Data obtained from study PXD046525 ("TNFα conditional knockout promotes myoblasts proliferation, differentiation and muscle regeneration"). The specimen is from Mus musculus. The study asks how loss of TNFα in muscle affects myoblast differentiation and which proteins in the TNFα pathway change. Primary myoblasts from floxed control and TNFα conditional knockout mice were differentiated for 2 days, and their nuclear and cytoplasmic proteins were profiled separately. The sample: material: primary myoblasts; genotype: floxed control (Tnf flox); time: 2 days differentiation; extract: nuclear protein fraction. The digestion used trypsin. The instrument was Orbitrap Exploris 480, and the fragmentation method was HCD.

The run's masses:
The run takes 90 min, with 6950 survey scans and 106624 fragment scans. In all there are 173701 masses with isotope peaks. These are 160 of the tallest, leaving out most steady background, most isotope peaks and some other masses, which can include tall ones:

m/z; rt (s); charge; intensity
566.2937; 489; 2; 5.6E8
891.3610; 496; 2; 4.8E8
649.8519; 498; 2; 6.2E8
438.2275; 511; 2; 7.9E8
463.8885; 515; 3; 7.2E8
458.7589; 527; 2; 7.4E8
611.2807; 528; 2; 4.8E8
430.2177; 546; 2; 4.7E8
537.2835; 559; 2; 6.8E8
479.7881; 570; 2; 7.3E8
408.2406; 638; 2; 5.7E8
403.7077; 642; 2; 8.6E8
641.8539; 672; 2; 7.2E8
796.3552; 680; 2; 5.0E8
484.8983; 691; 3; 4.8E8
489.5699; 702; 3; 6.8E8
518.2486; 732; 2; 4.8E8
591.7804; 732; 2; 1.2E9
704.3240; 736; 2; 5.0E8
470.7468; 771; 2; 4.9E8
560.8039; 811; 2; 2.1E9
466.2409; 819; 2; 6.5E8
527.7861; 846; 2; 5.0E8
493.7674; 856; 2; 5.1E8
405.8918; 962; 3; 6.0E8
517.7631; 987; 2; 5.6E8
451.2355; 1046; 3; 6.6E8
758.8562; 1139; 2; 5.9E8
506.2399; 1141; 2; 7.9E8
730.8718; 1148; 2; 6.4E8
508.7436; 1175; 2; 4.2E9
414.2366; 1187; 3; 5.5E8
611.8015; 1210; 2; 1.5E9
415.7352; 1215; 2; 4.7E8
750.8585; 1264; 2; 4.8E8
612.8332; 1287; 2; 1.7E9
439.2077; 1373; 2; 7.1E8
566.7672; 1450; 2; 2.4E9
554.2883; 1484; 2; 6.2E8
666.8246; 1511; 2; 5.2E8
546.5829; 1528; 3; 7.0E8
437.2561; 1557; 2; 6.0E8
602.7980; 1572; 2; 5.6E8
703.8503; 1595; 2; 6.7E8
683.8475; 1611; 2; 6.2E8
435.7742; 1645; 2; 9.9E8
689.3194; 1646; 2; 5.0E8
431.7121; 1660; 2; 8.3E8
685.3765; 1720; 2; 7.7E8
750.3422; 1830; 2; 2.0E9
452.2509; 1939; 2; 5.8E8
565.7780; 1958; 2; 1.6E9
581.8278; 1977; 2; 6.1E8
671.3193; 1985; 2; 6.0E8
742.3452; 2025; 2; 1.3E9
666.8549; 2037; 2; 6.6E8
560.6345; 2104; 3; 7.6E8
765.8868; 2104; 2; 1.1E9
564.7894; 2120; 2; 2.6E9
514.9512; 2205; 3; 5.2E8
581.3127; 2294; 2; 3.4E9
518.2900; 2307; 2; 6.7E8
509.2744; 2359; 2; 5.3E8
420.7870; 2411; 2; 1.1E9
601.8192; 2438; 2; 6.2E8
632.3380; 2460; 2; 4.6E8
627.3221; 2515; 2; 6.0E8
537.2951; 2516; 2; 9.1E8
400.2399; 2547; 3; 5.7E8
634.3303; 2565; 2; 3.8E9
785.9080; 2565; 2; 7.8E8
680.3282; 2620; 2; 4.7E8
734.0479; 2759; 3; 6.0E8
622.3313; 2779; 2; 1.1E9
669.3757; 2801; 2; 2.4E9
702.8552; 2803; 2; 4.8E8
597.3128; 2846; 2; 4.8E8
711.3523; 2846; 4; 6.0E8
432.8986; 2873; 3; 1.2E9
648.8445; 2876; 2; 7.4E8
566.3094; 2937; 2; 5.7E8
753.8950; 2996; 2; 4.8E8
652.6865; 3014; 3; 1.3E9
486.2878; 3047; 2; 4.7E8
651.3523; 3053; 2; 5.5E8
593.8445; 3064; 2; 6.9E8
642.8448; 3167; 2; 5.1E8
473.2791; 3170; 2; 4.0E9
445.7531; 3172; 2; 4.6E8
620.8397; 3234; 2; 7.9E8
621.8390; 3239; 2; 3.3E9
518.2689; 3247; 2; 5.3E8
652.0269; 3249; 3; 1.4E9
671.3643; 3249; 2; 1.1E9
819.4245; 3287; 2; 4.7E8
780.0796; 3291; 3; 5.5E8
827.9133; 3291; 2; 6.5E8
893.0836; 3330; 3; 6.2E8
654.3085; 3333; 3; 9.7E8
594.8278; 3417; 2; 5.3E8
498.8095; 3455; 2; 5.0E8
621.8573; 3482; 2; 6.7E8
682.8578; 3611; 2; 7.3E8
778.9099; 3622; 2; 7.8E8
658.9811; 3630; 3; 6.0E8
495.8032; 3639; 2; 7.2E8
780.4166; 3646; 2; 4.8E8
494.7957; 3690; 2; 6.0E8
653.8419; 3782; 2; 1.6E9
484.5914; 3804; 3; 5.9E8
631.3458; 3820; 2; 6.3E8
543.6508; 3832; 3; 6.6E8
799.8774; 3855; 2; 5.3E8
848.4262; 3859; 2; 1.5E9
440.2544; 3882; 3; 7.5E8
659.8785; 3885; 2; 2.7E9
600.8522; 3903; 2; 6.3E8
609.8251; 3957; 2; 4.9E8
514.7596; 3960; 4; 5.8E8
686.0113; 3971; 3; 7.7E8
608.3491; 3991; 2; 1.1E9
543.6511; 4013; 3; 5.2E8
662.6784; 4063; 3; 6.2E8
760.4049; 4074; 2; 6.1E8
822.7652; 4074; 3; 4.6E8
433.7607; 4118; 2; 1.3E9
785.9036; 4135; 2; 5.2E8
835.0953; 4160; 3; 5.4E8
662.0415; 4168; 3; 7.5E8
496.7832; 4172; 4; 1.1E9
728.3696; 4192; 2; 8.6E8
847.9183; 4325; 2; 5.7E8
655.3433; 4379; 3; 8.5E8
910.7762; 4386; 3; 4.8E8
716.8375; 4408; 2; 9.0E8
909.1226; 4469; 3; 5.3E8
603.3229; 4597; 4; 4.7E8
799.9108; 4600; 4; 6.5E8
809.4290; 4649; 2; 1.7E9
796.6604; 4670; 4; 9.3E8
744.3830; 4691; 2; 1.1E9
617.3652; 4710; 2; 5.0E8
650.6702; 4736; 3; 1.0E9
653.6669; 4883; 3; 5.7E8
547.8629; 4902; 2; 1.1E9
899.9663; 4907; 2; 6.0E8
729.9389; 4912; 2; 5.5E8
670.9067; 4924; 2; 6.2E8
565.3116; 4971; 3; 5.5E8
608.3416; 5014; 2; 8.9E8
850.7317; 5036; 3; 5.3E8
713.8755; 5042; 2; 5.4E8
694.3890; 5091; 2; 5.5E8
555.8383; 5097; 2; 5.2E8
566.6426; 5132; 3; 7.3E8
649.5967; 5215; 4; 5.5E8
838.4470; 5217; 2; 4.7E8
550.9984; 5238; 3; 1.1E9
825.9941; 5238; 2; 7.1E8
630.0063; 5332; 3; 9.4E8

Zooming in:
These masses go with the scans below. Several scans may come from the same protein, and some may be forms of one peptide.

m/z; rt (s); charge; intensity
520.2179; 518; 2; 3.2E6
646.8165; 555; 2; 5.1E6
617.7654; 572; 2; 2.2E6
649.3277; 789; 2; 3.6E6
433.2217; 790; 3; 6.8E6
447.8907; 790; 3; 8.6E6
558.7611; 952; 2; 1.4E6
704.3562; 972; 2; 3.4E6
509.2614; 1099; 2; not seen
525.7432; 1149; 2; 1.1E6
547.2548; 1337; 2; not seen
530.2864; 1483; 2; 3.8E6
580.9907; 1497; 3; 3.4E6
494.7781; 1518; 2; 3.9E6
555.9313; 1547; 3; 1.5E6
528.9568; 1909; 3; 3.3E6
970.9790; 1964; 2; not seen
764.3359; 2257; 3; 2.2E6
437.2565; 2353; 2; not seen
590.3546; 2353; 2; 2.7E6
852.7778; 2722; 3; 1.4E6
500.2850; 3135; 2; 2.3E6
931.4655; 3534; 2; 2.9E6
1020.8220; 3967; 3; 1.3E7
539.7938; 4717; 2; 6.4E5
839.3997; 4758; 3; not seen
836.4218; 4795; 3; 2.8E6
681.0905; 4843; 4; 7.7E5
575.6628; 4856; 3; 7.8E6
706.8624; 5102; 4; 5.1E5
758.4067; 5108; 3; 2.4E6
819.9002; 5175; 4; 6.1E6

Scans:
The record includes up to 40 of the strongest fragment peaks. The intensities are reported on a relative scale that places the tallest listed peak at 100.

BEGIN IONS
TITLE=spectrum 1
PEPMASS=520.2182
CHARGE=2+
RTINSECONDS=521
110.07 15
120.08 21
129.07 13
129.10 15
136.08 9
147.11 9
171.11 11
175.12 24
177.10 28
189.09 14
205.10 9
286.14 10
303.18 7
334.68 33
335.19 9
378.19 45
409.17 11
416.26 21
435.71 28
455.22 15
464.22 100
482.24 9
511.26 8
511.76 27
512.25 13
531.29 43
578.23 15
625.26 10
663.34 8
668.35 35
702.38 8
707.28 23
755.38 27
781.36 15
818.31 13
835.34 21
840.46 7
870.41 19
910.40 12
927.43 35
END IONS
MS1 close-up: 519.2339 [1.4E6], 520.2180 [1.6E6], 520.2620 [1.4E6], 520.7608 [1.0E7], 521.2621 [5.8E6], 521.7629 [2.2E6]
Leading candidate: GFQENEC[+57.0215]R
How sure: secure
Assigned peaks:
m/z 175.12: y1
m/z 578.23: y4
m/z 707.28: y5
m/z 835.34: y6
m/z 205.10: b2
m/z 818.31: y6-NH3
m/z 409.17: y6-H2O(2+)
m/z 177.10: a2
m/z 120.08: imm(F)
Likely interfering peptide: LGDSHDLQR (2+, m/z 520.76): b2 171.11, b3 286.14, y2 303.18, y3 416.26, y4 531.29, b6 625.26, y5 668.35, y6 755.38, y7 870.41, y8 927.43

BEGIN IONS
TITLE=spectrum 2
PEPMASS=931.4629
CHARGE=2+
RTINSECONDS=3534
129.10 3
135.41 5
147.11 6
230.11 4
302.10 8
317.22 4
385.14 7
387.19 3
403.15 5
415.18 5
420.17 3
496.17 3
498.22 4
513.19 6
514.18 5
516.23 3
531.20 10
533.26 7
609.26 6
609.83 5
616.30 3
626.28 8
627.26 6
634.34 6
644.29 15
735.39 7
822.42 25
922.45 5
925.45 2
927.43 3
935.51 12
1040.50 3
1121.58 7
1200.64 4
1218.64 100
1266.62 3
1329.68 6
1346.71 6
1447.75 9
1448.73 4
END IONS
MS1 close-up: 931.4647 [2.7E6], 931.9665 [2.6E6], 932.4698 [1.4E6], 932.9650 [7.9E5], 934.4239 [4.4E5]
Leading candidate: IN[+0.9840]GETQPWLSTSTEGLK
How sure: probable
Assigned peaks:
m/z 147.11: y1
m/z 317.22: y3
m/z 634.34: y6
m/z 735.39: y7
m/z 822.42: y8
m/z 935.51: y9
m/z 1121.58: y10
m/z 1218.64: y11
m/z 609.83: y11(2+)
m/z 1346.71: y12
m/z 1447.75: y13
m/z 415.18: b4
m/z 516.23: b5
m/z 644.29: b6
m/z 927.43: b8
m/z 1040.50: b9
m/z 129.10: y1-H2O
m/z 1200.64: y11-H2O
m/z 1329.68: y12-NH3
m/z 498.22: b5-H2O
m/z 626.28: b6-H2O
m/z 627.26: b6-NH3
m/z 387.19: a4
m/z 616.30: a6
m/z 922.45: precursor-H2O(2+)
m/z 230.11: TQ internal
m/z 302.10: N[+0.9840]GE internal
m/z 403.15: N[+0.9840]GET internal

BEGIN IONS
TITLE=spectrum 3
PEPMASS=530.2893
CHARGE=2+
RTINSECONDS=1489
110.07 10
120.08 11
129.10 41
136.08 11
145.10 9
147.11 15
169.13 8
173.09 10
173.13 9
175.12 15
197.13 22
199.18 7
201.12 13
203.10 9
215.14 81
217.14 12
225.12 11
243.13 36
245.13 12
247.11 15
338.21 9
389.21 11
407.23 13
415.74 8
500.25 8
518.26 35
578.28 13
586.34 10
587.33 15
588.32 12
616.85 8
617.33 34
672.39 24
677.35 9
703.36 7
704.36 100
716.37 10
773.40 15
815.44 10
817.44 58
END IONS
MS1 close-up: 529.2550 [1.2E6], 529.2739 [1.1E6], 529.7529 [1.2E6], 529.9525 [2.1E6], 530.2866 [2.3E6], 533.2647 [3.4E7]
Leading candidate: ELLSVENQK
How sure: secure
Assigned peaks:
m/z 147.11: y1
m/z 389.21: y3
m/z 518.26: y4
m/z 617.33: y5
m/z 704.36: y6
m/z 817.44: y7
m/z 243.13: b2
m/z 129.10: y1-H2O
m/z 500.25: y4-H2O
m/z 225.12: b2-H2O
m/z 338.21: b3-H2O
m/z 215.14: a2
m/z 173.13: LS-CO internal
m/z 201.12: LS internal

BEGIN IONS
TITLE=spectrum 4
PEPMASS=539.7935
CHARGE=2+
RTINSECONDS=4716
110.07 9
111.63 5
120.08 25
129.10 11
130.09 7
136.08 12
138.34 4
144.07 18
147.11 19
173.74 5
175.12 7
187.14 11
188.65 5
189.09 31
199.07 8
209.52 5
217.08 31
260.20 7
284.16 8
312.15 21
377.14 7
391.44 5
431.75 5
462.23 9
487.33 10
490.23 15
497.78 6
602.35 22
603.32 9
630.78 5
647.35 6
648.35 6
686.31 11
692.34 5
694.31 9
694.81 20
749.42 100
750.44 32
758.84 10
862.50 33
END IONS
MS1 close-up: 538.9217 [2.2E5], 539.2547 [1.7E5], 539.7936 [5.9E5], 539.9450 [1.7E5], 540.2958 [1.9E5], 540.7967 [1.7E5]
Leading candidate: DTIFDNILK
How sure: secure
Assigned peaks:
m/z 147.11: y1
m/z 260.20: y2
m/z 487.33: y4
m/z 602.35: y5
m/z 749.42: y6
m/z 862.50: y7
m/z 431.75: y7(2+)
m/z 217.08: b2
m/z 129.10: y1-H2O
m/z 130.09: y1-NH3
m/z 199.07: b2-H2O
m/z 312.15: b3-H2O
m/z 189.09: a2
m/z 377.14: FDN internal
m/z 490.23: IFDN internal
m/z 120.08: imm(F)

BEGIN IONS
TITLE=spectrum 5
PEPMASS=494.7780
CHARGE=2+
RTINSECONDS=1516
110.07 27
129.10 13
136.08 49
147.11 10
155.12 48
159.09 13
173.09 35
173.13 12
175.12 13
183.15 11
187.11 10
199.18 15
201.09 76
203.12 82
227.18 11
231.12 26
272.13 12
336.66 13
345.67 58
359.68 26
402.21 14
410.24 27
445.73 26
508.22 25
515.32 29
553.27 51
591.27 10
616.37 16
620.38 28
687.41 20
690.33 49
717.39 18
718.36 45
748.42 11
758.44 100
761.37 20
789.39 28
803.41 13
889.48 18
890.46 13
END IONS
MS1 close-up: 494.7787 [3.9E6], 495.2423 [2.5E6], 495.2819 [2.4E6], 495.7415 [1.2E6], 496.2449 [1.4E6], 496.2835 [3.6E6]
Leading candidate: VMAATPASLK
How sure: secure
Assigned peaks:
m/z 147.11: y1
m/z 515.32: y5
m/z 616.37: y6
m/z 687.41: y7
m/z 758.44: y8
m/z 889.48: y9
m/z 231.12: b2
m/z 129.10: y1-H2O
m/z 553.27: b6-H2O
m/z 203.12: a2

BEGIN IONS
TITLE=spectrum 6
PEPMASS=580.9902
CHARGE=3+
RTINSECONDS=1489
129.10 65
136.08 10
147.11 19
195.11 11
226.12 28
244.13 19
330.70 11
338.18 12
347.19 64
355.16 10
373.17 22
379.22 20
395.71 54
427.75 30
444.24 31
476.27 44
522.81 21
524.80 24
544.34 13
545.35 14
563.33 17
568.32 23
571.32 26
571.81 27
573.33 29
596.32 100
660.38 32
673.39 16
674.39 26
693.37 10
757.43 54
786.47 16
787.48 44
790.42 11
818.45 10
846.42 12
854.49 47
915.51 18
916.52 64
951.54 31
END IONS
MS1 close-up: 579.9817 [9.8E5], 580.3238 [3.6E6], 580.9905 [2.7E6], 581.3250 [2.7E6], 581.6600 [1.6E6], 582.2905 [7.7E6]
Leading candidate: RSPSPAPPPPPPPPPPR
How sure: probable
Assigned peaks:
m/z 563.33: y5
m/z 660.38: y6
m/z 330.70: y6(2+)
m/z 757.43: y7
m/z 379.22: y7(2+)
m/z 854.49: y8
m/z 427.75: y8(2+)
m/z 951.54: y9
m/z 476.27: y9(2+)
m/z 524.80: y10(2+)
m/z 573.33: y11(2+)
m/z 596.32: b6
m/z 693.37: b7
m/z 347.19: b7(2+)
m/z 790.42: b8
m/z 395.71: b8(2+)
m/z 444.24: b9(2+)
m/z 338.18: b7-H2O(2+)
m/z 568.32: a6
m/z 195.11: PP internal
Likely interfering peptide: DKELEGLQVK (2+, m/z 579.82): y1 147.11, b2 244.13, b3 373.17, y5 544.34, y6 673.39, y7 786.47, y8 915.51

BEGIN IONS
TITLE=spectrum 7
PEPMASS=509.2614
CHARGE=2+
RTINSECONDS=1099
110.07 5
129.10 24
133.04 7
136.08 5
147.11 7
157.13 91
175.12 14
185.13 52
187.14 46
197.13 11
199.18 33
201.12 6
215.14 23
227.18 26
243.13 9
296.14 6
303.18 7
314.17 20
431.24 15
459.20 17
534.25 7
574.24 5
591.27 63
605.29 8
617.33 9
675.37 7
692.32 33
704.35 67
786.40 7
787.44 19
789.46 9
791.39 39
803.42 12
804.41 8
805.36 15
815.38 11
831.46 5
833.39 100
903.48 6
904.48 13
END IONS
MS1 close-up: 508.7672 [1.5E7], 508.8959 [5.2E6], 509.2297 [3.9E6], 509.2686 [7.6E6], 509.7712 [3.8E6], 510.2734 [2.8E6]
Leading candidate: ALEIC[+57.0215]QQR
How sure: secure
Assigned peaks:
m/z 175.12: y1
m/z 303.18: y2
m/z 431.24: y3
m/z 591.27: y4
m/z 296.14: y4(2+)
m/z 704.35: y5
m/z 833.39: y6
m/z 185.13: b2
m/z 314.17: b3
m/z 574.24: y4-NH3
m/z 815.38: y6-H2O
m/z 157.13: a2
m/z 215.14: LE-CO internal
m/z 243.13: LE internal
m/z 133.04: imm(C(cam))

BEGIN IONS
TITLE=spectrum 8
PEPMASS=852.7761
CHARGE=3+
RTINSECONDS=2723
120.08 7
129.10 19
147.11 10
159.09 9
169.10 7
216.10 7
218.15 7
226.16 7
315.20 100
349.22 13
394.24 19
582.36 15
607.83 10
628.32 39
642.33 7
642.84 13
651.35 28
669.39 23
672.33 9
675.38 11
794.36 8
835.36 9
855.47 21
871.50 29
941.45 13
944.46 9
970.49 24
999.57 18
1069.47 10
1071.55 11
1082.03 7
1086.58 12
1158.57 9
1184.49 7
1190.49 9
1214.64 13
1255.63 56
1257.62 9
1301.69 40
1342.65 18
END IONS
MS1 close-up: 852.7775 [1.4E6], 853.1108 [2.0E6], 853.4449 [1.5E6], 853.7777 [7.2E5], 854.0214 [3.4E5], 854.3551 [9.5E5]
Leading candidate: KPPAPPSPVQSQSPSTN[+0.9840]WSPAVPAK
How sure: secure
Assigned peaks:
m/z 147.11: y1
m/z 218.15: y2
m/z 315.20: y3
m/z 582.36: y6
m/z 669.39: y7
m/z 855.47: y8
m/z 970.49: y9
m/z 1071.55: y10
m/z 1158.57: y11
m/z 1255.63: y12
m/z 628.32: y12(2+)
m/z 1342.65: y13
m/z 1082.03: y21(2+)
m/z 226.16: b2
m/z 394.24: b4
m/z 675.38: b7
m/z 871.50: b9
m/z 999.57: b10
m/z 1086.58: b11
m/z 1214.64: b12
m/z 607.83: b12(2+)
m/z 1301.69: b13
m/z 651.35: b13(2+)
m/z 944.46: b18(2+)
m/z 129.10: y1-H2O
m/z 642.33: b13-H2O(2+)
m/z 642.84: b13-NH3(2+)
m/z 169.10: PA internal
m/z 216.10: QS internal
m/z 159.09: imm(W)

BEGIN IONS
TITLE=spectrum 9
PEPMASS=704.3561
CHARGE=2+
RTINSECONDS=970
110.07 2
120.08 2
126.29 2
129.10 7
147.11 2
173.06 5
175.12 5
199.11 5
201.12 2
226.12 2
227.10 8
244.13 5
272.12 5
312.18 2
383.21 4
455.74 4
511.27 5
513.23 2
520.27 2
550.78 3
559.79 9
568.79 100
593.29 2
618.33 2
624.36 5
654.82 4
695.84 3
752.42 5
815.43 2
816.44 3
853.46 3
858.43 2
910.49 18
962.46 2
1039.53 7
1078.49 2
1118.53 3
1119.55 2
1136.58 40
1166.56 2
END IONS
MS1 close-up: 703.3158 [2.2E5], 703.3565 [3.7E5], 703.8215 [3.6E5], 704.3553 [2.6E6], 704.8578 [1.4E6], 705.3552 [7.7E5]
Leading candidate: DGVPEGTQLQAHR
How sure: secure
Assigned peaks:
m/z 175.12: y1
m/z 312.18: y2
m/z 383.21: y3
m/z 511.27: y4
m/z 624.36: y5
m/z 752.42: y6
m/z 853.46: y7
m/z 910.49: y8
m/z 455.74: y8(2+)
m/z 1039.53: y9
m/z 520.27: y9(2+)
m/z 1136.58: y10
m/z 568.79: y10(2+)
m/z 618.33: y11(2+)
m/z 173.06: b2
m/z 272.12: b3
m/z 1119.55: y10-NH3
m/z 559.79: y10-H2O(2+)
m/z 244.13: a3
m/z 695.84: precursor-NH3(2+)
m/z 199.11: PE-CO internal
m/z 227.10: PE internal
m/z 513.23: PEGTQ internal
m/z 110.07: imm(H)

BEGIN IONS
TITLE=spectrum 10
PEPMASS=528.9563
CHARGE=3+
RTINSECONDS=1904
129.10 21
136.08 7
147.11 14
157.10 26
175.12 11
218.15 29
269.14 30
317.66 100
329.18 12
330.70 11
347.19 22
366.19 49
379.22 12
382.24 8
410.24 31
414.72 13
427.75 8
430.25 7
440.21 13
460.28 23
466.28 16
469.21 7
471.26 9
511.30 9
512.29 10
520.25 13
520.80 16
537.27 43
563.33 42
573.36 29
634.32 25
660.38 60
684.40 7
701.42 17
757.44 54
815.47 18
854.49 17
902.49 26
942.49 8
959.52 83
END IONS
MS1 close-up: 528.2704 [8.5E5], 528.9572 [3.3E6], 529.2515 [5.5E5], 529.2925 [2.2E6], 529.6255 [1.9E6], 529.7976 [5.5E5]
Relative to scan 6, this peptide measures about 156.10 Da lighter. Recurring here: that scan's y5, y6, y6(2+), y7, y7(2+), y8 and y8(2+). Shifted by that mass: scan 6's b6 to 440.21 (b5 here), b7 to 537.27 (b6 here), b8 to 634.32 (b7 here).
Leading candidate: SPSPAPPPPPPPPPPR
How sure: secure
Assigned peaks:
m/z 175.12: y1
m/z 466.28: y4
m/z 563.33: y5
m/z 660.38: y6
m/z 330.70: y6(2+)
m/z 757.44: y7
m/z 379.22: y7(2+)
m/z 854.49: y8
m/z 427.75: y8(2+)
m/z 440.21: b5
m/z 537.27: b6
m/z 634.32: b7
m/z 157.10: a2

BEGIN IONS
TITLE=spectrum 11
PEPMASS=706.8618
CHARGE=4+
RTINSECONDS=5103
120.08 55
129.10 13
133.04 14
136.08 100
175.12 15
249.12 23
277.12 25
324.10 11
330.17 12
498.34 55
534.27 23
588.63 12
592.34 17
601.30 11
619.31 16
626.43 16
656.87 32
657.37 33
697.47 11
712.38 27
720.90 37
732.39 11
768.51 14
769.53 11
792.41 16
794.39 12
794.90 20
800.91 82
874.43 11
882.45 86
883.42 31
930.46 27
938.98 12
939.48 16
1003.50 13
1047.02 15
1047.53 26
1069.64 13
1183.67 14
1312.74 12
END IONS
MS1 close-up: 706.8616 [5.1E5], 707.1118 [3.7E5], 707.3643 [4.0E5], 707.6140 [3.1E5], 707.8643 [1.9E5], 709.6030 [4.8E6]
Leading candidate: FEAASLLSELYC[+57.0215]QENSVDAAKPLLR
How sure: secure
Assigned peaks:
m/z 175.12: y1
m/z 498.34: y4
m/z 626.43: y5
m/z 697.47: y6
m/z 768.51: y7
m/z 1069.64: y10
m/z 1183.67: y11
m/z 592.34: y11(2+)
m/z 1312.74: y12
m/z 656.87: y12(2+)
m/z 720.90: y13(2+)
m/z 800.91: y14(2+)
m/z 534.27: y14(3+)
m/z 882.45: y15(2+)
m/z 588.63: y15(3+)
m/z 938.98: y16(2+)
m/z 1003.50: y17(2+)
m/z 1047.02: y18(2+)
m/z 277.12: b2
m/z 619.31: b6
m/z 732.39: b7
m/z 712.38: y13-NH3(2+)
m/z 792.41: y14-NH3(2+)
m/z 601.30: b6-H2O
m/z 930.46: b9-H2O
m/z 249.12: a2
m/z 324.10: YC[+57.0215] internal
m/z 330.17: LSE internal
m/z 120.08: imm(F)
m/z 133.04: imm(C(cam))
m/z 136.08: imm(Y)
m/z 657.37: y12(2+) iso1
m/z 939.48: y16(2+) iso1
m/z 1047.53: y18(2+) iso1

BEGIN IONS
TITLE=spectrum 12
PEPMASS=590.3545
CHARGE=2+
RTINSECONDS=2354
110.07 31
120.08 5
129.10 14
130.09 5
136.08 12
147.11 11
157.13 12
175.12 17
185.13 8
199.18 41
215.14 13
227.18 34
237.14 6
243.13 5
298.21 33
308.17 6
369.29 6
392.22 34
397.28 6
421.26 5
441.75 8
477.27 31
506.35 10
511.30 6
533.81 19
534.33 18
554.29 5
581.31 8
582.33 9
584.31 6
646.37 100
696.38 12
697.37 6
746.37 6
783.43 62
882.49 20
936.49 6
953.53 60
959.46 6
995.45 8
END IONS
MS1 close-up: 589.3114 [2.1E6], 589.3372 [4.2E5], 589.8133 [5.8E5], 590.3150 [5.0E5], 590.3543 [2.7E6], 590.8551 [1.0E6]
Leading candidate: IIAVHPQFVR
How sure: secure
Assigned peaks:
m/z 175.12: y1
m/z 421.26: y3
m/z 646.37: y5
m/z 783.43: y6
m/z 392.22: y6(2+)
m/z 882.49: y7
m/z 441.75: y7(2+)
m/z 953.53: y8
m/z 477.27: y8(2+)
m/z 533.81: y9(2+)
m/z 227.18: b2
m/z 298.21: b3
m/z 397.28: b4
m/z 199.18: a2
m/z 369.29: a4
m/z 157.13: IA-CO internal
m/z 185.13: IA internal
m/z 237.14: VH internal
m/z 308.17: AVH internal
m/z 110.07: imm(H)
m/z 120.08: imm(F)

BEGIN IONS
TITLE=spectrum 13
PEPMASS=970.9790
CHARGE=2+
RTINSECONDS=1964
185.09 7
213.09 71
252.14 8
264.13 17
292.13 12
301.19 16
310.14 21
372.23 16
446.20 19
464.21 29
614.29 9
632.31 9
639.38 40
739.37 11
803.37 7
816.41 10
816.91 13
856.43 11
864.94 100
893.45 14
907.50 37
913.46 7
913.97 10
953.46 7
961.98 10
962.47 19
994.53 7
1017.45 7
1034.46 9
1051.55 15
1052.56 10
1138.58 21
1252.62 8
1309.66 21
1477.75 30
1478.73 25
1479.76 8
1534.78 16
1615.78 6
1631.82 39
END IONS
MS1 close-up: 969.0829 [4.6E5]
Leading candidate: VFPHPNRMQAGEIGEMK
How sure: uncertain
Assigned peaks:
m/z 464.21: y4
m/z 962.47: y9
m/z 1477.75: b13
m/z 739.37: b13(2+)
m/z 1534.78: b14
m/z 446.20: y4-H2O
m/z 816.41: y8-H2O
m/z 961.98: precursor-H2O(2+)

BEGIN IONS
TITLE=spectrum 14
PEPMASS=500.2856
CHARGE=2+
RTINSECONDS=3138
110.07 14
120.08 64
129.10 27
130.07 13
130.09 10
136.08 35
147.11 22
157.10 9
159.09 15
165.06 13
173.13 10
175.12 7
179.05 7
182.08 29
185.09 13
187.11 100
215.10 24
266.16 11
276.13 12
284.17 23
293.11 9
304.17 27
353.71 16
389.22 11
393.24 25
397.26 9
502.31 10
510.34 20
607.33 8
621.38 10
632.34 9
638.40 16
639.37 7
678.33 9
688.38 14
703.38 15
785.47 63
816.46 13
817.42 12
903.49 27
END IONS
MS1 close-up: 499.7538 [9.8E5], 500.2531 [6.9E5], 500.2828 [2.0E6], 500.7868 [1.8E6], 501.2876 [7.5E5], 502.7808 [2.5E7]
Leading candidate: DVFQLIHK
How sure: secure
Assigned peaks:
m/z 147.11: y1
m/z 284.17: y2
m/z 397.26: y3
m/z 510.34: y4
m/z 638.40: y5
m/z 785.47: y6
m/z 393.24: y6(2+)
m/z 215.10: b2
m/z 129.10: y1-H2O
m/z 130.09: y1-NH3
m/z 266.16: y2-H2O
m/z 621.38: y5-NH3
m/z 187.11: a2
m/z 276.13: FQ internal
m/z 389.22: FQL internal
m/z 110.07: imm(H)
m/z 120.08: imm(F)

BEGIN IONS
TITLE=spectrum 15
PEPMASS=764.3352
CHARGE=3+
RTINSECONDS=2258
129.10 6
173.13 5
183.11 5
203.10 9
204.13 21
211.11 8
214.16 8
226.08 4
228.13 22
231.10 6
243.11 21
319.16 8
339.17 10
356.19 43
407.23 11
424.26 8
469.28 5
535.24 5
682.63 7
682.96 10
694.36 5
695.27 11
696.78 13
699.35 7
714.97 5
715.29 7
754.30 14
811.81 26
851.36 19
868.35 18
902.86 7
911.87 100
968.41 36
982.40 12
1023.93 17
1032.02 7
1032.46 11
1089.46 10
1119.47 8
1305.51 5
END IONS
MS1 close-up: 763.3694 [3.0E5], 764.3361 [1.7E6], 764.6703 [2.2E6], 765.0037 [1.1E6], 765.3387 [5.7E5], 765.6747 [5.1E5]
Leading candidate: INQISLDDSGEHMGVC[+57.0215]SEDGK
How sure: secure
Assigned peaks:
m/z 204.13: y2
m/z 319.16: y3
m/z 535.24: y5
m/z 695.27: y6
m/z 851.36: y8
m/z 982.40: y9
m/z 1119.47: y10
m/z 696.78: y13(2+)
m/z 754.30: y14(2+)
m/z 811.81: y15(2+)
m/z 868.35: y16(2+)
m/z 911.87: y17(2+)
m/z 968.41: y18(2+)
m/z 1089.46: y20(2+)
m/z 228.13: b2
m/z 356.19: b3
m/z 469.28: b4
m/z 129.10: y1-H2O
m/z 902.86: y17-H2O(2+)
m/z 1023.93: y19-NH3(2+)
m/z 211.11: b2-NH3
m/z 339.17: b3-NH3
m/z 243.11: NQ internal

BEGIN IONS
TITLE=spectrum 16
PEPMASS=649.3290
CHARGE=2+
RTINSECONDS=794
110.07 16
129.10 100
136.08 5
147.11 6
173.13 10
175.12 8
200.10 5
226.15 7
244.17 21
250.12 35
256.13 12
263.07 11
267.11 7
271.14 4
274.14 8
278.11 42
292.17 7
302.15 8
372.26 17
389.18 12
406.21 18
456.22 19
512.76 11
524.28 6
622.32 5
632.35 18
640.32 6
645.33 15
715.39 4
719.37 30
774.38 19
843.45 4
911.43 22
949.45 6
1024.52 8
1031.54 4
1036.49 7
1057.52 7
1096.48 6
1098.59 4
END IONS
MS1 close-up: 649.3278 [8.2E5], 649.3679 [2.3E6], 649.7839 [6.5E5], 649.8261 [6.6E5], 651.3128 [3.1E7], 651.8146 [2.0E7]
Leading candidate: SSVLHEGEGNIR
How sure: probable
Assigned peaks:
m/z 175.12: y1
m/z 645.33: y6
m/z 774.38: y7
m/z 911.43: y8
m/z 456.22: y8(2+)
m/z 1024.52: y9
m/z 512.76: y9(2+)
m/z 274.14: b3
m/z 524.28: b5
m/z 256.13: b3-H2O
m/z 640.32: precursor-H2O(2+)
m/z 110.07: imm(H)

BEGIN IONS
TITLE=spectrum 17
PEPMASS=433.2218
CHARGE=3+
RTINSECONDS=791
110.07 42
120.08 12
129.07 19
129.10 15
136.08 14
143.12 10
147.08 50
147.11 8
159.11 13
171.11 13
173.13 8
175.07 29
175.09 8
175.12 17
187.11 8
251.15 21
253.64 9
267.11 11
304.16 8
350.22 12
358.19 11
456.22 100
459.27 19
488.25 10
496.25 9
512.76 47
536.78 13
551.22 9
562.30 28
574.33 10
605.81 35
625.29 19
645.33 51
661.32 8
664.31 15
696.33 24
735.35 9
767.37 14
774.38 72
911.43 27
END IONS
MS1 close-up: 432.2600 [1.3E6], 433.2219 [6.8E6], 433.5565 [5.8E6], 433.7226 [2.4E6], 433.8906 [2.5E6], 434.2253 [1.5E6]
Same neutral mass as scan 16, in a different charge state and at about the same time. The peaks in common include scan 16's y1, y6, y7, y8, y8(2+) and y9(2+).
Leading candidate: SSVLHEGEGNIR
How sure: secure
Assigned peaks:
m/z 175.12: y1
m/z 459.27: y4
m/z 645.33: y6
m/z 774.38: y7
m/z 911.43: y8
m/z 456.22: y8(2+)
m/z 512.76: y9(2+)
m/z 562.30: y10(2+)
m/z 605.81: y11(2+)
m/z 175.07: b2
m/z 253.64: b5-H2O(2+)
m/z 147.08: a2
m/z 159.11: SV-CO internal
m/z 187.11: SV internal
m/z 251.15: LH internal
m/z 267.11: HE internal
m/z 350.22: VLH internal
m/z 110.07: imm(H)

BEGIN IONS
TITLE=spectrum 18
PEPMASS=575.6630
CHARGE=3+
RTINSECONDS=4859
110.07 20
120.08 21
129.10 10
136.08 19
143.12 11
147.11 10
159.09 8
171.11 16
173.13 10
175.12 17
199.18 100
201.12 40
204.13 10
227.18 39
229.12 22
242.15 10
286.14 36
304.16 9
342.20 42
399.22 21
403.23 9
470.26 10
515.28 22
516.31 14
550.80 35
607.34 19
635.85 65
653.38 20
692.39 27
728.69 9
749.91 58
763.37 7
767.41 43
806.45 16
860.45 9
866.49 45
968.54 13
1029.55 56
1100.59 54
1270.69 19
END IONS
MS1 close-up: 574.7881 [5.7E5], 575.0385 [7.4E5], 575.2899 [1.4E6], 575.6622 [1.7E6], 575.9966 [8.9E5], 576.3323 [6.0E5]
Leading candidate: ILDIGLAYVNHLVER
How sure: secure
Assigned peaks:
m/z 175.12: y1
m/z 304.16: y2
m/z 403.23: y3
m/z 516.31: y4
m/z 653.38: y5
m/z 767.41: y6
m/z 866.49: y7
m/z 1029.55: y8
m/z 515.28: y8(2+)
m/z 1100.59: y9
m/z 550.80: y9(2+)
m/z 607.34: y10(2+)
m/z 1270.69: y11
m/z 635.85: y11(2+)
m/z 692.39: y12(2+)
m/z 749.91: y13(2+)
m/z 806.45: y14(2+)
m/z 227.18: b2
m/z 342.20: b3
m/z 199.18: a2
m/z 143.12: IG-CO internal
m/z 171.11: IG internal
m/z 201.12: LD-CO internal
m/z 229.12: LD internal
m/z 242.15: GLA internal
m/z 286.14: DIG internal
m/z 399.22: LDIG internal
m/z 110.07: imm(H)
m/z 136.08: imm(Y)

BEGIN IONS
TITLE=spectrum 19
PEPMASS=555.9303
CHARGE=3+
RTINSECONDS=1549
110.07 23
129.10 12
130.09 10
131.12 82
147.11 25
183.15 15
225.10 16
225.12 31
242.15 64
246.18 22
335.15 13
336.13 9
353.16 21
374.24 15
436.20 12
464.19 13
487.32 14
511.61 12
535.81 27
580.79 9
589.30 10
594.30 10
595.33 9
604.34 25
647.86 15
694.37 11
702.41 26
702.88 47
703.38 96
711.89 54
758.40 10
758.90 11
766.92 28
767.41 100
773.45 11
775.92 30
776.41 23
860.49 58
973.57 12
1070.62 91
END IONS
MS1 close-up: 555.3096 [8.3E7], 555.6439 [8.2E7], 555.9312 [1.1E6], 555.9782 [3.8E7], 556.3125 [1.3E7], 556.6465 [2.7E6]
Leading candidate: no peptide assigned
Several fragments fit a peptide of similar m/z: LQQSHPLSASQIQVK (3+, m/z 555.31): y1 147.11, b2 242.15, y2 246.18, y3 374.24, y4 487.32, b5 594.30, y6 702.41, y7 773.45, y8 860.49, y9 973.57, y10 1070.62

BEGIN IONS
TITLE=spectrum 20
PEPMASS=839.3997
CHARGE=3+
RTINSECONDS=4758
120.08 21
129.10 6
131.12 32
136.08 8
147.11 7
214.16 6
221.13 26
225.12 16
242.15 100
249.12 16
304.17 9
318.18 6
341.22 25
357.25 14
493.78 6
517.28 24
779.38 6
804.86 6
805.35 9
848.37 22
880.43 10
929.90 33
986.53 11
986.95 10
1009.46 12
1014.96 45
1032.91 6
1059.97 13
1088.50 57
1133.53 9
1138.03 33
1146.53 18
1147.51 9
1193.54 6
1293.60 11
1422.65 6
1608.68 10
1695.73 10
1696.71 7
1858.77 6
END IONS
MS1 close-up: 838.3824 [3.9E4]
Leading candidate: LQVFGLYSGEEFHETFDC[+57.0215]PIK
How sure: secure
Assigned peaks:
m/z 147.11: y1
m/z 357.25: y3
m/z 517.28: y4
m/z 779.38: y6
m/z 880.43: y7
m/z 1009.46: y8
m/z 1146.53: y9
m/z 1293.60: y10
m/z 1422.65: y11
m/z 1608.68: y13
m/z 804.86: y13(2+)
m/z 1695.73: y14
m/z 848.37: y14(2+)
m/z 1858.77: y15
m/z 929.90: y15(2+)
m/z 1014.96: y17(2+)
m/z 1088.50: y18(2+)
m/z 1138.03: y19(2+)
m/z 242.15: b2
m/z 341.22: b3
m/z 129.10: y1-H2O
m/z 1193.54: y20-NH3(2+)
m/z 225.12: b2-NH3
m/z 214.16: a2
m/z 221.13: TF-CO internal
m/z 249.12: TF internal
m/z 304.17: VFG internal
m/z 318.18: FGL internal
m/z 120.08: imm(F)
m/z 136.08: imm(Y)
m/z 805.35: y13(2+) iso1

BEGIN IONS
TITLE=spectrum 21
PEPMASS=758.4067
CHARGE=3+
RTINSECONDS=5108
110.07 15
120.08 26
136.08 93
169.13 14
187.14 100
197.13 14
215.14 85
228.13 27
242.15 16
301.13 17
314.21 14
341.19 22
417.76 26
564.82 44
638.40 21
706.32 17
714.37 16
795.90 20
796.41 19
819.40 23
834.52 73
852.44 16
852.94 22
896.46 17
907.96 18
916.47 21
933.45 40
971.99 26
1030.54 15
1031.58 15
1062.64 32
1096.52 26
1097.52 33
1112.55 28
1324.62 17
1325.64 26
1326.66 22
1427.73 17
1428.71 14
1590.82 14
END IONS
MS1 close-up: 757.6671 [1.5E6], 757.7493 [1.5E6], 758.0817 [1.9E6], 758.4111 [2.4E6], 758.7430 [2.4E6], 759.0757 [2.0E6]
Leading candidate: TLVQQLYTTLCIEQHQLNK
How sure: secure
Assigned peaks:
m/z 896.46: y7
m/z 1112.55: y9
m/z 1326.66: y11
m/z 1427.73: y12
m/z 714.37: y12(2+)
m/z 795.90: y13(2+)
m/z 852.44: y14(2+)
m/z 916.47: y15(2+)
m/z 215.14: b2
m/z 314.21: b3
m/z 907.96: y15-NH3(2+)
m/z 971.99: y16-NH3(2+)
m/z 197.13: b2-H2O
m/z 187.14: a2
m/z 228.13: VQ internal
m/z 242.15: QL internal
m/z 110.07: imm(H)
m/z 136.08: imm(Y)
m/z 852.94: y14(2+) iso1

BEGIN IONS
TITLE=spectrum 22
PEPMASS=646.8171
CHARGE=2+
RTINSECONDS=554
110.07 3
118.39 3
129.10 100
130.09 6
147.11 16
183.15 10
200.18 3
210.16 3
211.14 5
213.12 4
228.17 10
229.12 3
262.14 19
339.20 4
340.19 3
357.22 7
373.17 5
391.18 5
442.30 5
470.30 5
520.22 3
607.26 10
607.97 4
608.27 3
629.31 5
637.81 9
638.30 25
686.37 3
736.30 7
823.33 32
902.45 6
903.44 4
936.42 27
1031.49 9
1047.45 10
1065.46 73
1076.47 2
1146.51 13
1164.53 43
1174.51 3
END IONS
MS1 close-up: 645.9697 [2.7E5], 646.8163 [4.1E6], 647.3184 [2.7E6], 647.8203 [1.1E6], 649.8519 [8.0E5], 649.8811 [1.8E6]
Leading candidate: KVELSESEEDK
How sure: secure
Assigned peaks:
m/z 147.11: y1
m/z 262.14: y2
m/z 391.18: y3
m/z 520.22: y4
m/z 607.26: y5
m/z 736.30: y6
m/z 823.33: y7
m/z 936.42: y8
m/z 1065.46: y9
m/z 1164.53: y10
m/z 228.17: b2
m/z 357.22: b3
m/z 470.30: b4
m/z 686.37: b6
m/z 902.45: b8
m/z 1031.49: b9
m/z 1146.51: b10
m/z 129.10: y1-H2O
m/z 130.09: y1-NH3
m/z 373.17: y3-H2O
m/z 1047.45: y9-H2O
m/z 210.16: b2-H2O
m/z 211.14: b2-NH3
m/z 339.20: b3-H2O
m/z 340.19: b3-NH3
m/z 200.18: a2
m/z 442.30: a4
m/z 637.81: precursor-H2O(2+)
m/z 638.30: precursor-NH3(2+)
m/z 229.12: VE internal

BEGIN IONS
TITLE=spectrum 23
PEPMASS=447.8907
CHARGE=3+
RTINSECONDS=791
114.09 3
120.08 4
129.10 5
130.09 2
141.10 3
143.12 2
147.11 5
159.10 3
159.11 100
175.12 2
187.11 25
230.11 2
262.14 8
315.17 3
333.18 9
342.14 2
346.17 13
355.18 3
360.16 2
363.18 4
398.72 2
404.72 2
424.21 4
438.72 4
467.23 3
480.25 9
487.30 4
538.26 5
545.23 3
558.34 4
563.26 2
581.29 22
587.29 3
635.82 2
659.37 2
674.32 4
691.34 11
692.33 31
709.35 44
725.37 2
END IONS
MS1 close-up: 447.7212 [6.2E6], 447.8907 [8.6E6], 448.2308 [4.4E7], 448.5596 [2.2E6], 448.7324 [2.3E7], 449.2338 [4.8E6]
Leading candidate: APGEQDWASRPK
How sure: probable
Assigned peaks:
m/z 147.11: y1
m/z 487.30: y4
m/z 558.34: y5
m/z 587.29: y10(2+)
m/z 635.82: y11(2+)
m/z 424.21: y11(3+)
m/z 129.10: y1-H2O
m/z 130.09: y1-NH3
m/z 141.10: a2

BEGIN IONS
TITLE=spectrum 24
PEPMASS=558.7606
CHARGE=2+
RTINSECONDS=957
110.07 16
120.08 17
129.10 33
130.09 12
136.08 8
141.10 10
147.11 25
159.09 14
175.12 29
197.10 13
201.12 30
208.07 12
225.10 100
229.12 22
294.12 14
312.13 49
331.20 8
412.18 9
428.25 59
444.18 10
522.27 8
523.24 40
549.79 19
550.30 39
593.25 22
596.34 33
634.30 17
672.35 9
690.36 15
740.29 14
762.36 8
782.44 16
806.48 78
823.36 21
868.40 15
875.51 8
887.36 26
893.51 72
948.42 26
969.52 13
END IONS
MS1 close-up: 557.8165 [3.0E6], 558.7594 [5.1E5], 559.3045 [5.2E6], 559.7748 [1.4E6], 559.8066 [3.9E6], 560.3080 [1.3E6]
Leading candidate: APGEQDWASR
How sure: probable
Assigned peaks:
m/z 175.12: y1
m/z 762.36: y6
m/z 948.42: y8
m/z 523.24: y9(2+)
m/z 141.10: a2
m/z 159.09: imm(W)

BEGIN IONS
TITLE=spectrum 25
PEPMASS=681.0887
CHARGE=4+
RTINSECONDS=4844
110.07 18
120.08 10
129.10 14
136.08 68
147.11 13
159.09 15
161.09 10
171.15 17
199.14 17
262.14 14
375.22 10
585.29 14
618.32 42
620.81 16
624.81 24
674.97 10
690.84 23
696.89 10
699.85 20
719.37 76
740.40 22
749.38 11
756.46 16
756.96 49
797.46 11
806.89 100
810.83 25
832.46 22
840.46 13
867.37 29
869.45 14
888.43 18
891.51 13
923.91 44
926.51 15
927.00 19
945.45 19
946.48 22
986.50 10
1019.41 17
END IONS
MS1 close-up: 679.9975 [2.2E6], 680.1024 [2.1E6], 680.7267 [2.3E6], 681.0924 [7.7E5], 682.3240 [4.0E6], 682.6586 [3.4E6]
Leading candidate: AEAHFSLIHYAGTVDYNITGWLDK
How sure: secure
Assigned peaks:
m/z 147.11: y1
m/z 262.14: y2
m/z 375.22: y3
m/z 618.32: y5
m/z 719.37: y6
m/z 832.46: y7
m/z 869.45: b8
m/z 585.29: b10(2+)
m/z 620.81: b11(2+)
m/z 699.85: b13(2+)
m/z 749.38: b14(2+)
m/z 806.89: b15(2+)
m/z 888.43: b16(2+)
m/z 945.45: b17(2+)
m/z 129.10: y1-H2O
m/z 690.84: b13-H2O(2+)
m/z 110.07: imm(H)
m/z 120.08: imm(F)
m/z 136.08: imm(Y)
m/z 159.09: imm(W)

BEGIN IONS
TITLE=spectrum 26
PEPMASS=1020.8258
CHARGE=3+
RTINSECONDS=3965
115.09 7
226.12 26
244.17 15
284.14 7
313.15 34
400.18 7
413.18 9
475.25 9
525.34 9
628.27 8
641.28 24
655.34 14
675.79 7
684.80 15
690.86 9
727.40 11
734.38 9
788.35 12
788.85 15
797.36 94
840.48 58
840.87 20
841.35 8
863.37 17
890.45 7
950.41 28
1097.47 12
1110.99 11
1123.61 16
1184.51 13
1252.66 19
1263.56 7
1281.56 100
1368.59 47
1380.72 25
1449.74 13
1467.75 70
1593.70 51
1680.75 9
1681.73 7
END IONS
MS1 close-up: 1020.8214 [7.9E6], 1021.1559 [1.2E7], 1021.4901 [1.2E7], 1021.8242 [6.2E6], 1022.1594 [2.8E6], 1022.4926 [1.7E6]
Leading candidate: KPSLVSDLPWEGASPQSPSFSGSEDSGSPK
How sure: secure
Assigned peaks:
m/z 244.17: y2
m/z 475.25: y5
m/z 863.37: y9
m/z 950.41: y10
m/z 1097.47: y11
m/z 1184.51: y12
m/z 1281.56: y13
m/z 641.28: y13(2+)
m/z 1368.59: y14
m/z 684.80: y14(2+)
m/z 1593.70: y16
m/z 797.36: y16(2+)
m/z 840.87: y17(2+)
m/z 1110.99: y22(2+)
m/z 525.34: b5
m/z 727.40: b7
m/z 840.48: b8
m/z 1123.61: b10
m/z 1252.66: b11
m/z 655.34: b12(2+)
m/z 1380.72: b13
m/z 690.86: b13(2+)
m/z 1467.75: b14
m/z 734.38: b14(2+)
m/z 890.45: b17(2+)
m/z 788.35: y8-H2O
m/z 1263.56: y13-H2O
m/z 675.79: y14-H2O(2+)
m/z 788.85: y16-NH3(2+)
m/z 1449.74: b14-H2O
m/z 226.12: PQ internal
m/z 284.14: PW internal
m/z 313.15: SPQ internal
m/z 400.18: SPQS internal
m/z 413.18: PWE internal
m/z 628.27: PWEGAS internal

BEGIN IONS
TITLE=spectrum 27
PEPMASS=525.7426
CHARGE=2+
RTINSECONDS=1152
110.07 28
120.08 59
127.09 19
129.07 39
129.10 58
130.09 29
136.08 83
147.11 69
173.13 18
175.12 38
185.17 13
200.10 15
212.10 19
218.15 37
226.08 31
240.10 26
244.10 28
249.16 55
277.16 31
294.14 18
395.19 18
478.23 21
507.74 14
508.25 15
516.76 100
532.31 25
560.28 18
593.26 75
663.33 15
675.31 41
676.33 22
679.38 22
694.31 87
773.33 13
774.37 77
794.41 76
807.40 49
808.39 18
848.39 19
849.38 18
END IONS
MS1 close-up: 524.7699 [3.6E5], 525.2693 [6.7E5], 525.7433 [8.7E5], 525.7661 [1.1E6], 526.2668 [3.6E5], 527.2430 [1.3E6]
Leading candidate: ENLTDMEAK
How sure: secure
Assigned peaks:
m/z 147.11: y1
m/z 218.15: y2
m/z 478.23: y4
m/z 593.26: y5
m/z 694.31: y6
m/z 807.40: y7
m/z 244.10: b2
m/z 129.10: y1-H2O
m/z 130.09: y1-NH3
m/z 395.19: y7-H2O(2+)
m/z 226.08: b2-H2O

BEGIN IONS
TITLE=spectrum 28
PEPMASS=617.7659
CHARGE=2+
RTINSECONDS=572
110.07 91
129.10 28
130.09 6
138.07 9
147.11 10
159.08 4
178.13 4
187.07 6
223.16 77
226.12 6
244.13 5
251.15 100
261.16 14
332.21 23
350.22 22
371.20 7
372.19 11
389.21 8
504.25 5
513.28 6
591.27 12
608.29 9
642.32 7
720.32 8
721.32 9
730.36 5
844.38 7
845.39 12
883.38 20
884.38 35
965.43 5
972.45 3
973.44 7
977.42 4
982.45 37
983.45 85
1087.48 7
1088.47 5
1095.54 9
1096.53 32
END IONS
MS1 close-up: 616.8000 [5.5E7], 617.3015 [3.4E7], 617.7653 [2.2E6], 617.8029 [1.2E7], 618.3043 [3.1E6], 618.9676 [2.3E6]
Leading candidate: DAASC[+57.0215]MTVHDK
How sure: probable
Assigned peaks:
m/z 147.11: y1
m/z 730.36: y6
m/z 977.42: y8
m/z 187.07: b2
m/z 129.10: y1-H2O
m/z 130.09: y1-NH3
m/z 244.13: y2-H2O
m/z 159.08: a2
m/z 110.07: imm(H)
Likely interfering peptide: HLVYESDQNK (2+, m/z 616.80): b2 251.15, y2 261.16, b3 350.22, y3 389.21, b4 513.28, y5 591.27, b5 642.32, y6 720.32, b7 844.38, y7 883.38, b8 972.45, y8 982.45

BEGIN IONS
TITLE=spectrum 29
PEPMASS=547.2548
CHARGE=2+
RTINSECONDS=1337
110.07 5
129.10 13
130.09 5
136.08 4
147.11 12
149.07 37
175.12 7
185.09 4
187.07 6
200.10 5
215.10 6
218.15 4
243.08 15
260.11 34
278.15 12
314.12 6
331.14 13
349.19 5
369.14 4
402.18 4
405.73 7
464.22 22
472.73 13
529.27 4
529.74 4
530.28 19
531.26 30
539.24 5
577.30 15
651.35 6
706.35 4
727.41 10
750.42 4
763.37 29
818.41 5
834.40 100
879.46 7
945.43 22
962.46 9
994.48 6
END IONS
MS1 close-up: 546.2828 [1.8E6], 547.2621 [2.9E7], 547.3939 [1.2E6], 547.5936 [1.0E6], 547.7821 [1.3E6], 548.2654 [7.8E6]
Leading candidate: MQAGEIGEMK
How sure: secure
Assigned peaks:
m/z 147.11: y1
m/z 278.15: y2
m/z 464.22: y4
m/z 577.30: y5
m/z 706.35: y6
m/z 763.37: y7
m/z 834.40: y8
m/z 962.46: y9
m/z 260.11: b2
m/z 331.14: b3
m/z 129.10: y1-H2O
m/z 130.09: y1-NH3
m/z 945.43: y9-NH3
m/z 472.73: y9-H2O(2+)
m/z 243.08: b2-NH3
m/z 314.12: b3-NH3
m/z 187.07: GE internal
m/z 200.10: QA internal

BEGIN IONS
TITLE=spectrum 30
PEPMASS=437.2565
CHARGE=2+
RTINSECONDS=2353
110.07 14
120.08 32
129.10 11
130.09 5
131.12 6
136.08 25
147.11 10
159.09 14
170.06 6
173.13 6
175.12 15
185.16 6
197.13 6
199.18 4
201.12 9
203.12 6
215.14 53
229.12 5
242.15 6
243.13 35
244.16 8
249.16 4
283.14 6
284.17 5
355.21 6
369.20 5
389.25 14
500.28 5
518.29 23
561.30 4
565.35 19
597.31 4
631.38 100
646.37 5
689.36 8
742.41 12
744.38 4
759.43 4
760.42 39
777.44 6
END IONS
Leading candidate: LELETLR
How sure: secure
Assigned peaks:
m/z 175.12: y1
m/z 389.25: y3
m/z 518.29: y4
m/z 631.38: y5
m/z 760.42: y6
m/z 243.13: b2
m/z 500.28: y4-H2O
m/z 742.41: y6-H2O
m/z 215.14: a2

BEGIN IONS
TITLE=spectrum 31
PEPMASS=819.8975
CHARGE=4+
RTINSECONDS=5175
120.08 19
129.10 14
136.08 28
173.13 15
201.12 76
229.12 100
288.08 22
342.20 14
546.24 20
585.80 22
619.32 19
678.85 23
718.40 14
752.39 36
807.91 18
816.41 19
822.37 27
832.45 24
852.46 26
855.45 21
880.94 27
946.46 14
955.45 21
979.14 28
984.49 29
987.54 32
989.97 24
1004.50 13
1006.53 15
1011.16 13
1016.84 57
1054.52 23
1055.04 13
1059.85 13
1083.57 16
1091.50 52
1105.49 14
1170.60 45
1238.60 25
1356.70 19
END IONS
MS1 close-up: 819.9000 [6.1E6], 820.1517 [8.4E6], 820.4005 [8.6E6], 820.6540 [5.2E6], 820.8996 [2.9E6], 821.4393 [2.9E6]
Leading candidate: VELAGRPEPGYESMEQFSVSVEHVAEMLR
How sure: secure
Assigned peaks:
m/z 619.32: y5
m/z 718.40: y6
m/z 855.45: y7
m/z 984.49: y8
m/z 1083.57: y9
m/z 1170.60: y10
m/z 585.80: y10(2+)
m/z 1356.70: y12
m/z 678.85: y12(2+)
m/z 752.39: y13(2+)
m/z 816.41: y14(2+)
m/z 880.94: y15(2+)
m/z 946.46: y16(2+)
m/z 989.97: y17(2+)
m/z 955.45: y25(3+)
m/z 979.14: y26(3+)
m/z 229.12: b2
m/z 342.20: b3
m/z 852.46: b8
m/z 1006.53: b10
m/z 807.91: y14-NH3(2+)
m/z 201.12: a2
m/z 120.08: imm(F)
m/z 136.08: imm(Y)

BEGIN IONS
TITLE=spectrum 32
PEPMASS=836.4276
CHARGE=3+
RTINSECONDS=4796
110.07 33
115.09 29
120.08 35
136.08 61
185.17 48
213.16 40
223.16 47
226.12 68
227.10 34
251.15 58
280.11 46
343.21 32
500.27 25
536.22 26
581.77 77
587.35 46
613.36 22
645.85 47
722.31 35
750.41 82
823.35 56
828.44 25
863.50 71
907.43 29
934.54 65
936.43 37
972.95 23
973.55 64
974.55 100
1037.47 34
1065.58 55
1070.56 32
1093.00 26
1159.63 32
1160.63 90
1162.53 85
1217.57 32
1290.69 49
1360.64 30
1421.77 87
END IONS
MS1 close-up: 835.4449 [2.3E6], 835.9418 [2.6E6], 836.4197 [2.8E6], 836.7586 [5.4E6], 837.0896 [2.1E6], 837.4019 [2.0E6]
Leading candidate: LVESAIQSMEEPQMALYLQQAK
How sure: probable
Assigned peaks:
m/z 587.35: y5
m/z 750.41: y6
m/z 863.50: y7
m/z 934.54: y8
m/z 1065.58: y9
m/z 1290.69: y11
m/z 645.85: y11(2+)
m/z 213.16: b2
m/z 500.27: b5
m/z 613.36: b6
m/z 828.44: b8
m/z 1217.57: b11
m/z 185.17: a2
m/z 136.08: imm(Y)
Likely interfering peptide: VLTVAC[+57.0215]AFTGEPTPEITWSC[+57.0215]GGR (3+, m/z 837.07): y5 536.22, y7 823.35, y8 936.43, y10 1162.53

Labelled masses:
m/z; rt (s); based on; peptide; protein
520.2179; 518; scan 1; GFQENEC[+57.0215]R; Vps41
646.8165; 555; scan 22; KVELSESEEDK; Srrm1
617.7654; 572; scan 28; DAASC[+57.0215]MTVHDK; Vps41
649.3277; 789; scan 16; SSVLHEGEGNIR; Vps41
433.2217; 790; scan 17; SSVLHEGEGNIR; Vps41
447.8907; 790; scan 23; APGEQDWASRPK; Irf2bp2
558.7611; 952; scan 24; APGEQDWASR; Irf2bp2
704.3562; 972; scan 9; DGVPEGTQLQAHR; Ybx3
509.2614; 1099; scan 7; ALEIC[+57.0215]QQR; Vps41
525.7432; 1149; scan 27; ENLTDMEAK; Clip1
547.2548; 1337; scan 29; MQAGEIGEMK; Ybx3
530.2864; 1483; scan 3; ELLSVENQK; Clip1
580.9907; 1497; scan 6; RSPSPAPPPPPPPPPPR; Srrm1
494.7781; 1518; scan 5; VMAATPASLK; Clip1
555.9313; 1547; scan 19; unlabelled; -
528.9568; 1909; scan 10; SPSPAPPPPPPPPPPR; Srrm1
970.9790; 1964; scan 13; VFPHPNRMQAGEIGEMK (uncertain); Ybx3, if the peptide is right
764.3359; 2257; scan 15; INQISLDDSGEHMGVC[+57.0215]SEDGK; Vps41
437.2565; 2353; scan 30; LELETLR; Clip1
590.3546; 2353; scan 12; IIAVHPQFVR; Vps41
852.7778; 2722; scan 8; KPPAPPSPVQSQSPSTN[+0.9840]WSPAVPAK; Srrm1
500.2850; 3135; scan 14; DVFQLIHK; Vps41
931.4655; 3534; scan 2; IN[+0.9840]GETQPWLSTSTEGLK; Irf2bp2
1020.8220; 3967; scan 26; KPSLVSDLPWEGASPQSPSFSGSEDSGSPK; Sntb2
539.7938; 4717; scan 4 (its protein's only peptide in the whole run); DTIFDNILK; Gna12 (rests on one peptide)
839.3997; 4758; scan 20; LQVFGLYSGEEFHETFDC[+57.0215]PIK; Vps41
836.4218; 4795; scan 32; LVESAIQSMEEPQMALYLQQAK; Trim54
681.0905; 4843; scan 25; AEAHFSLIHYAGTVDYNITGWLDK; Myh2
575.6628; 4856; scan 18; ILDIGLAYVNHLVER; Vps41
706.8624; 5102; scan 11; FEAASLLSELYC[+57.0215]QENSVDAAKPLLR; Mau2
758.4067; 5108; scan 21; TLVQQLYTTLCIEQHQLNK; Mcu
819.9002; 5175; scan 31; VELAGRPEPGYESMEQFSVSVEHVAEMLR; Trim54

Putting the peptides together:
- Scans 1, 7, 12, 14, 15, 16, 17, 18, 20 and 28: 9 peptides of Vacuolar protein sorting-associated protein 41 homolog (Vps41, Q5KU39). These scans cover residues 45-55, 86-137, 163-174, 325-332, 393-407, 537-544 and 642-649 of its 853 residues.
- Scans 2, 23 and 24: 3 peptides of Interferon regulatory factor 2-binding protein 2 (Irf2bp2, E9Q1P8). These scans cover residues 274-285 and 355-371 of its 570 residues.
- Scans 3, 5, 27 and 30: 4 peptides of CAP-Gly domain-containing linker protein 1 (Clip1, Q922J3). These scans cover residues 298-307, 741-747, 853-861 and 1095-1103 of its 1391 residues.
- Scans 6, 8, 10 and 22: 4 peptides of Serine/arginine repetitive matrix protein 1 (Srrm1, Q52KI8). These scans cover residues 457-467, 571-587 and 804-828 of its 946 residues.
- Scans 9 and 29: 2 peptides of Y-box-binding protein 3 (Ybx3, Q9JKB3). These scans cover residues 251-273 of its 361 residues. Scan 13 may belong here too.
- Scans 31 and 32: 2 peptides of Tripartite motif-containing protein 54 (Trim54, Q9ERP3). These scans cover residues 263-284 and 296-324 of its 366 residues.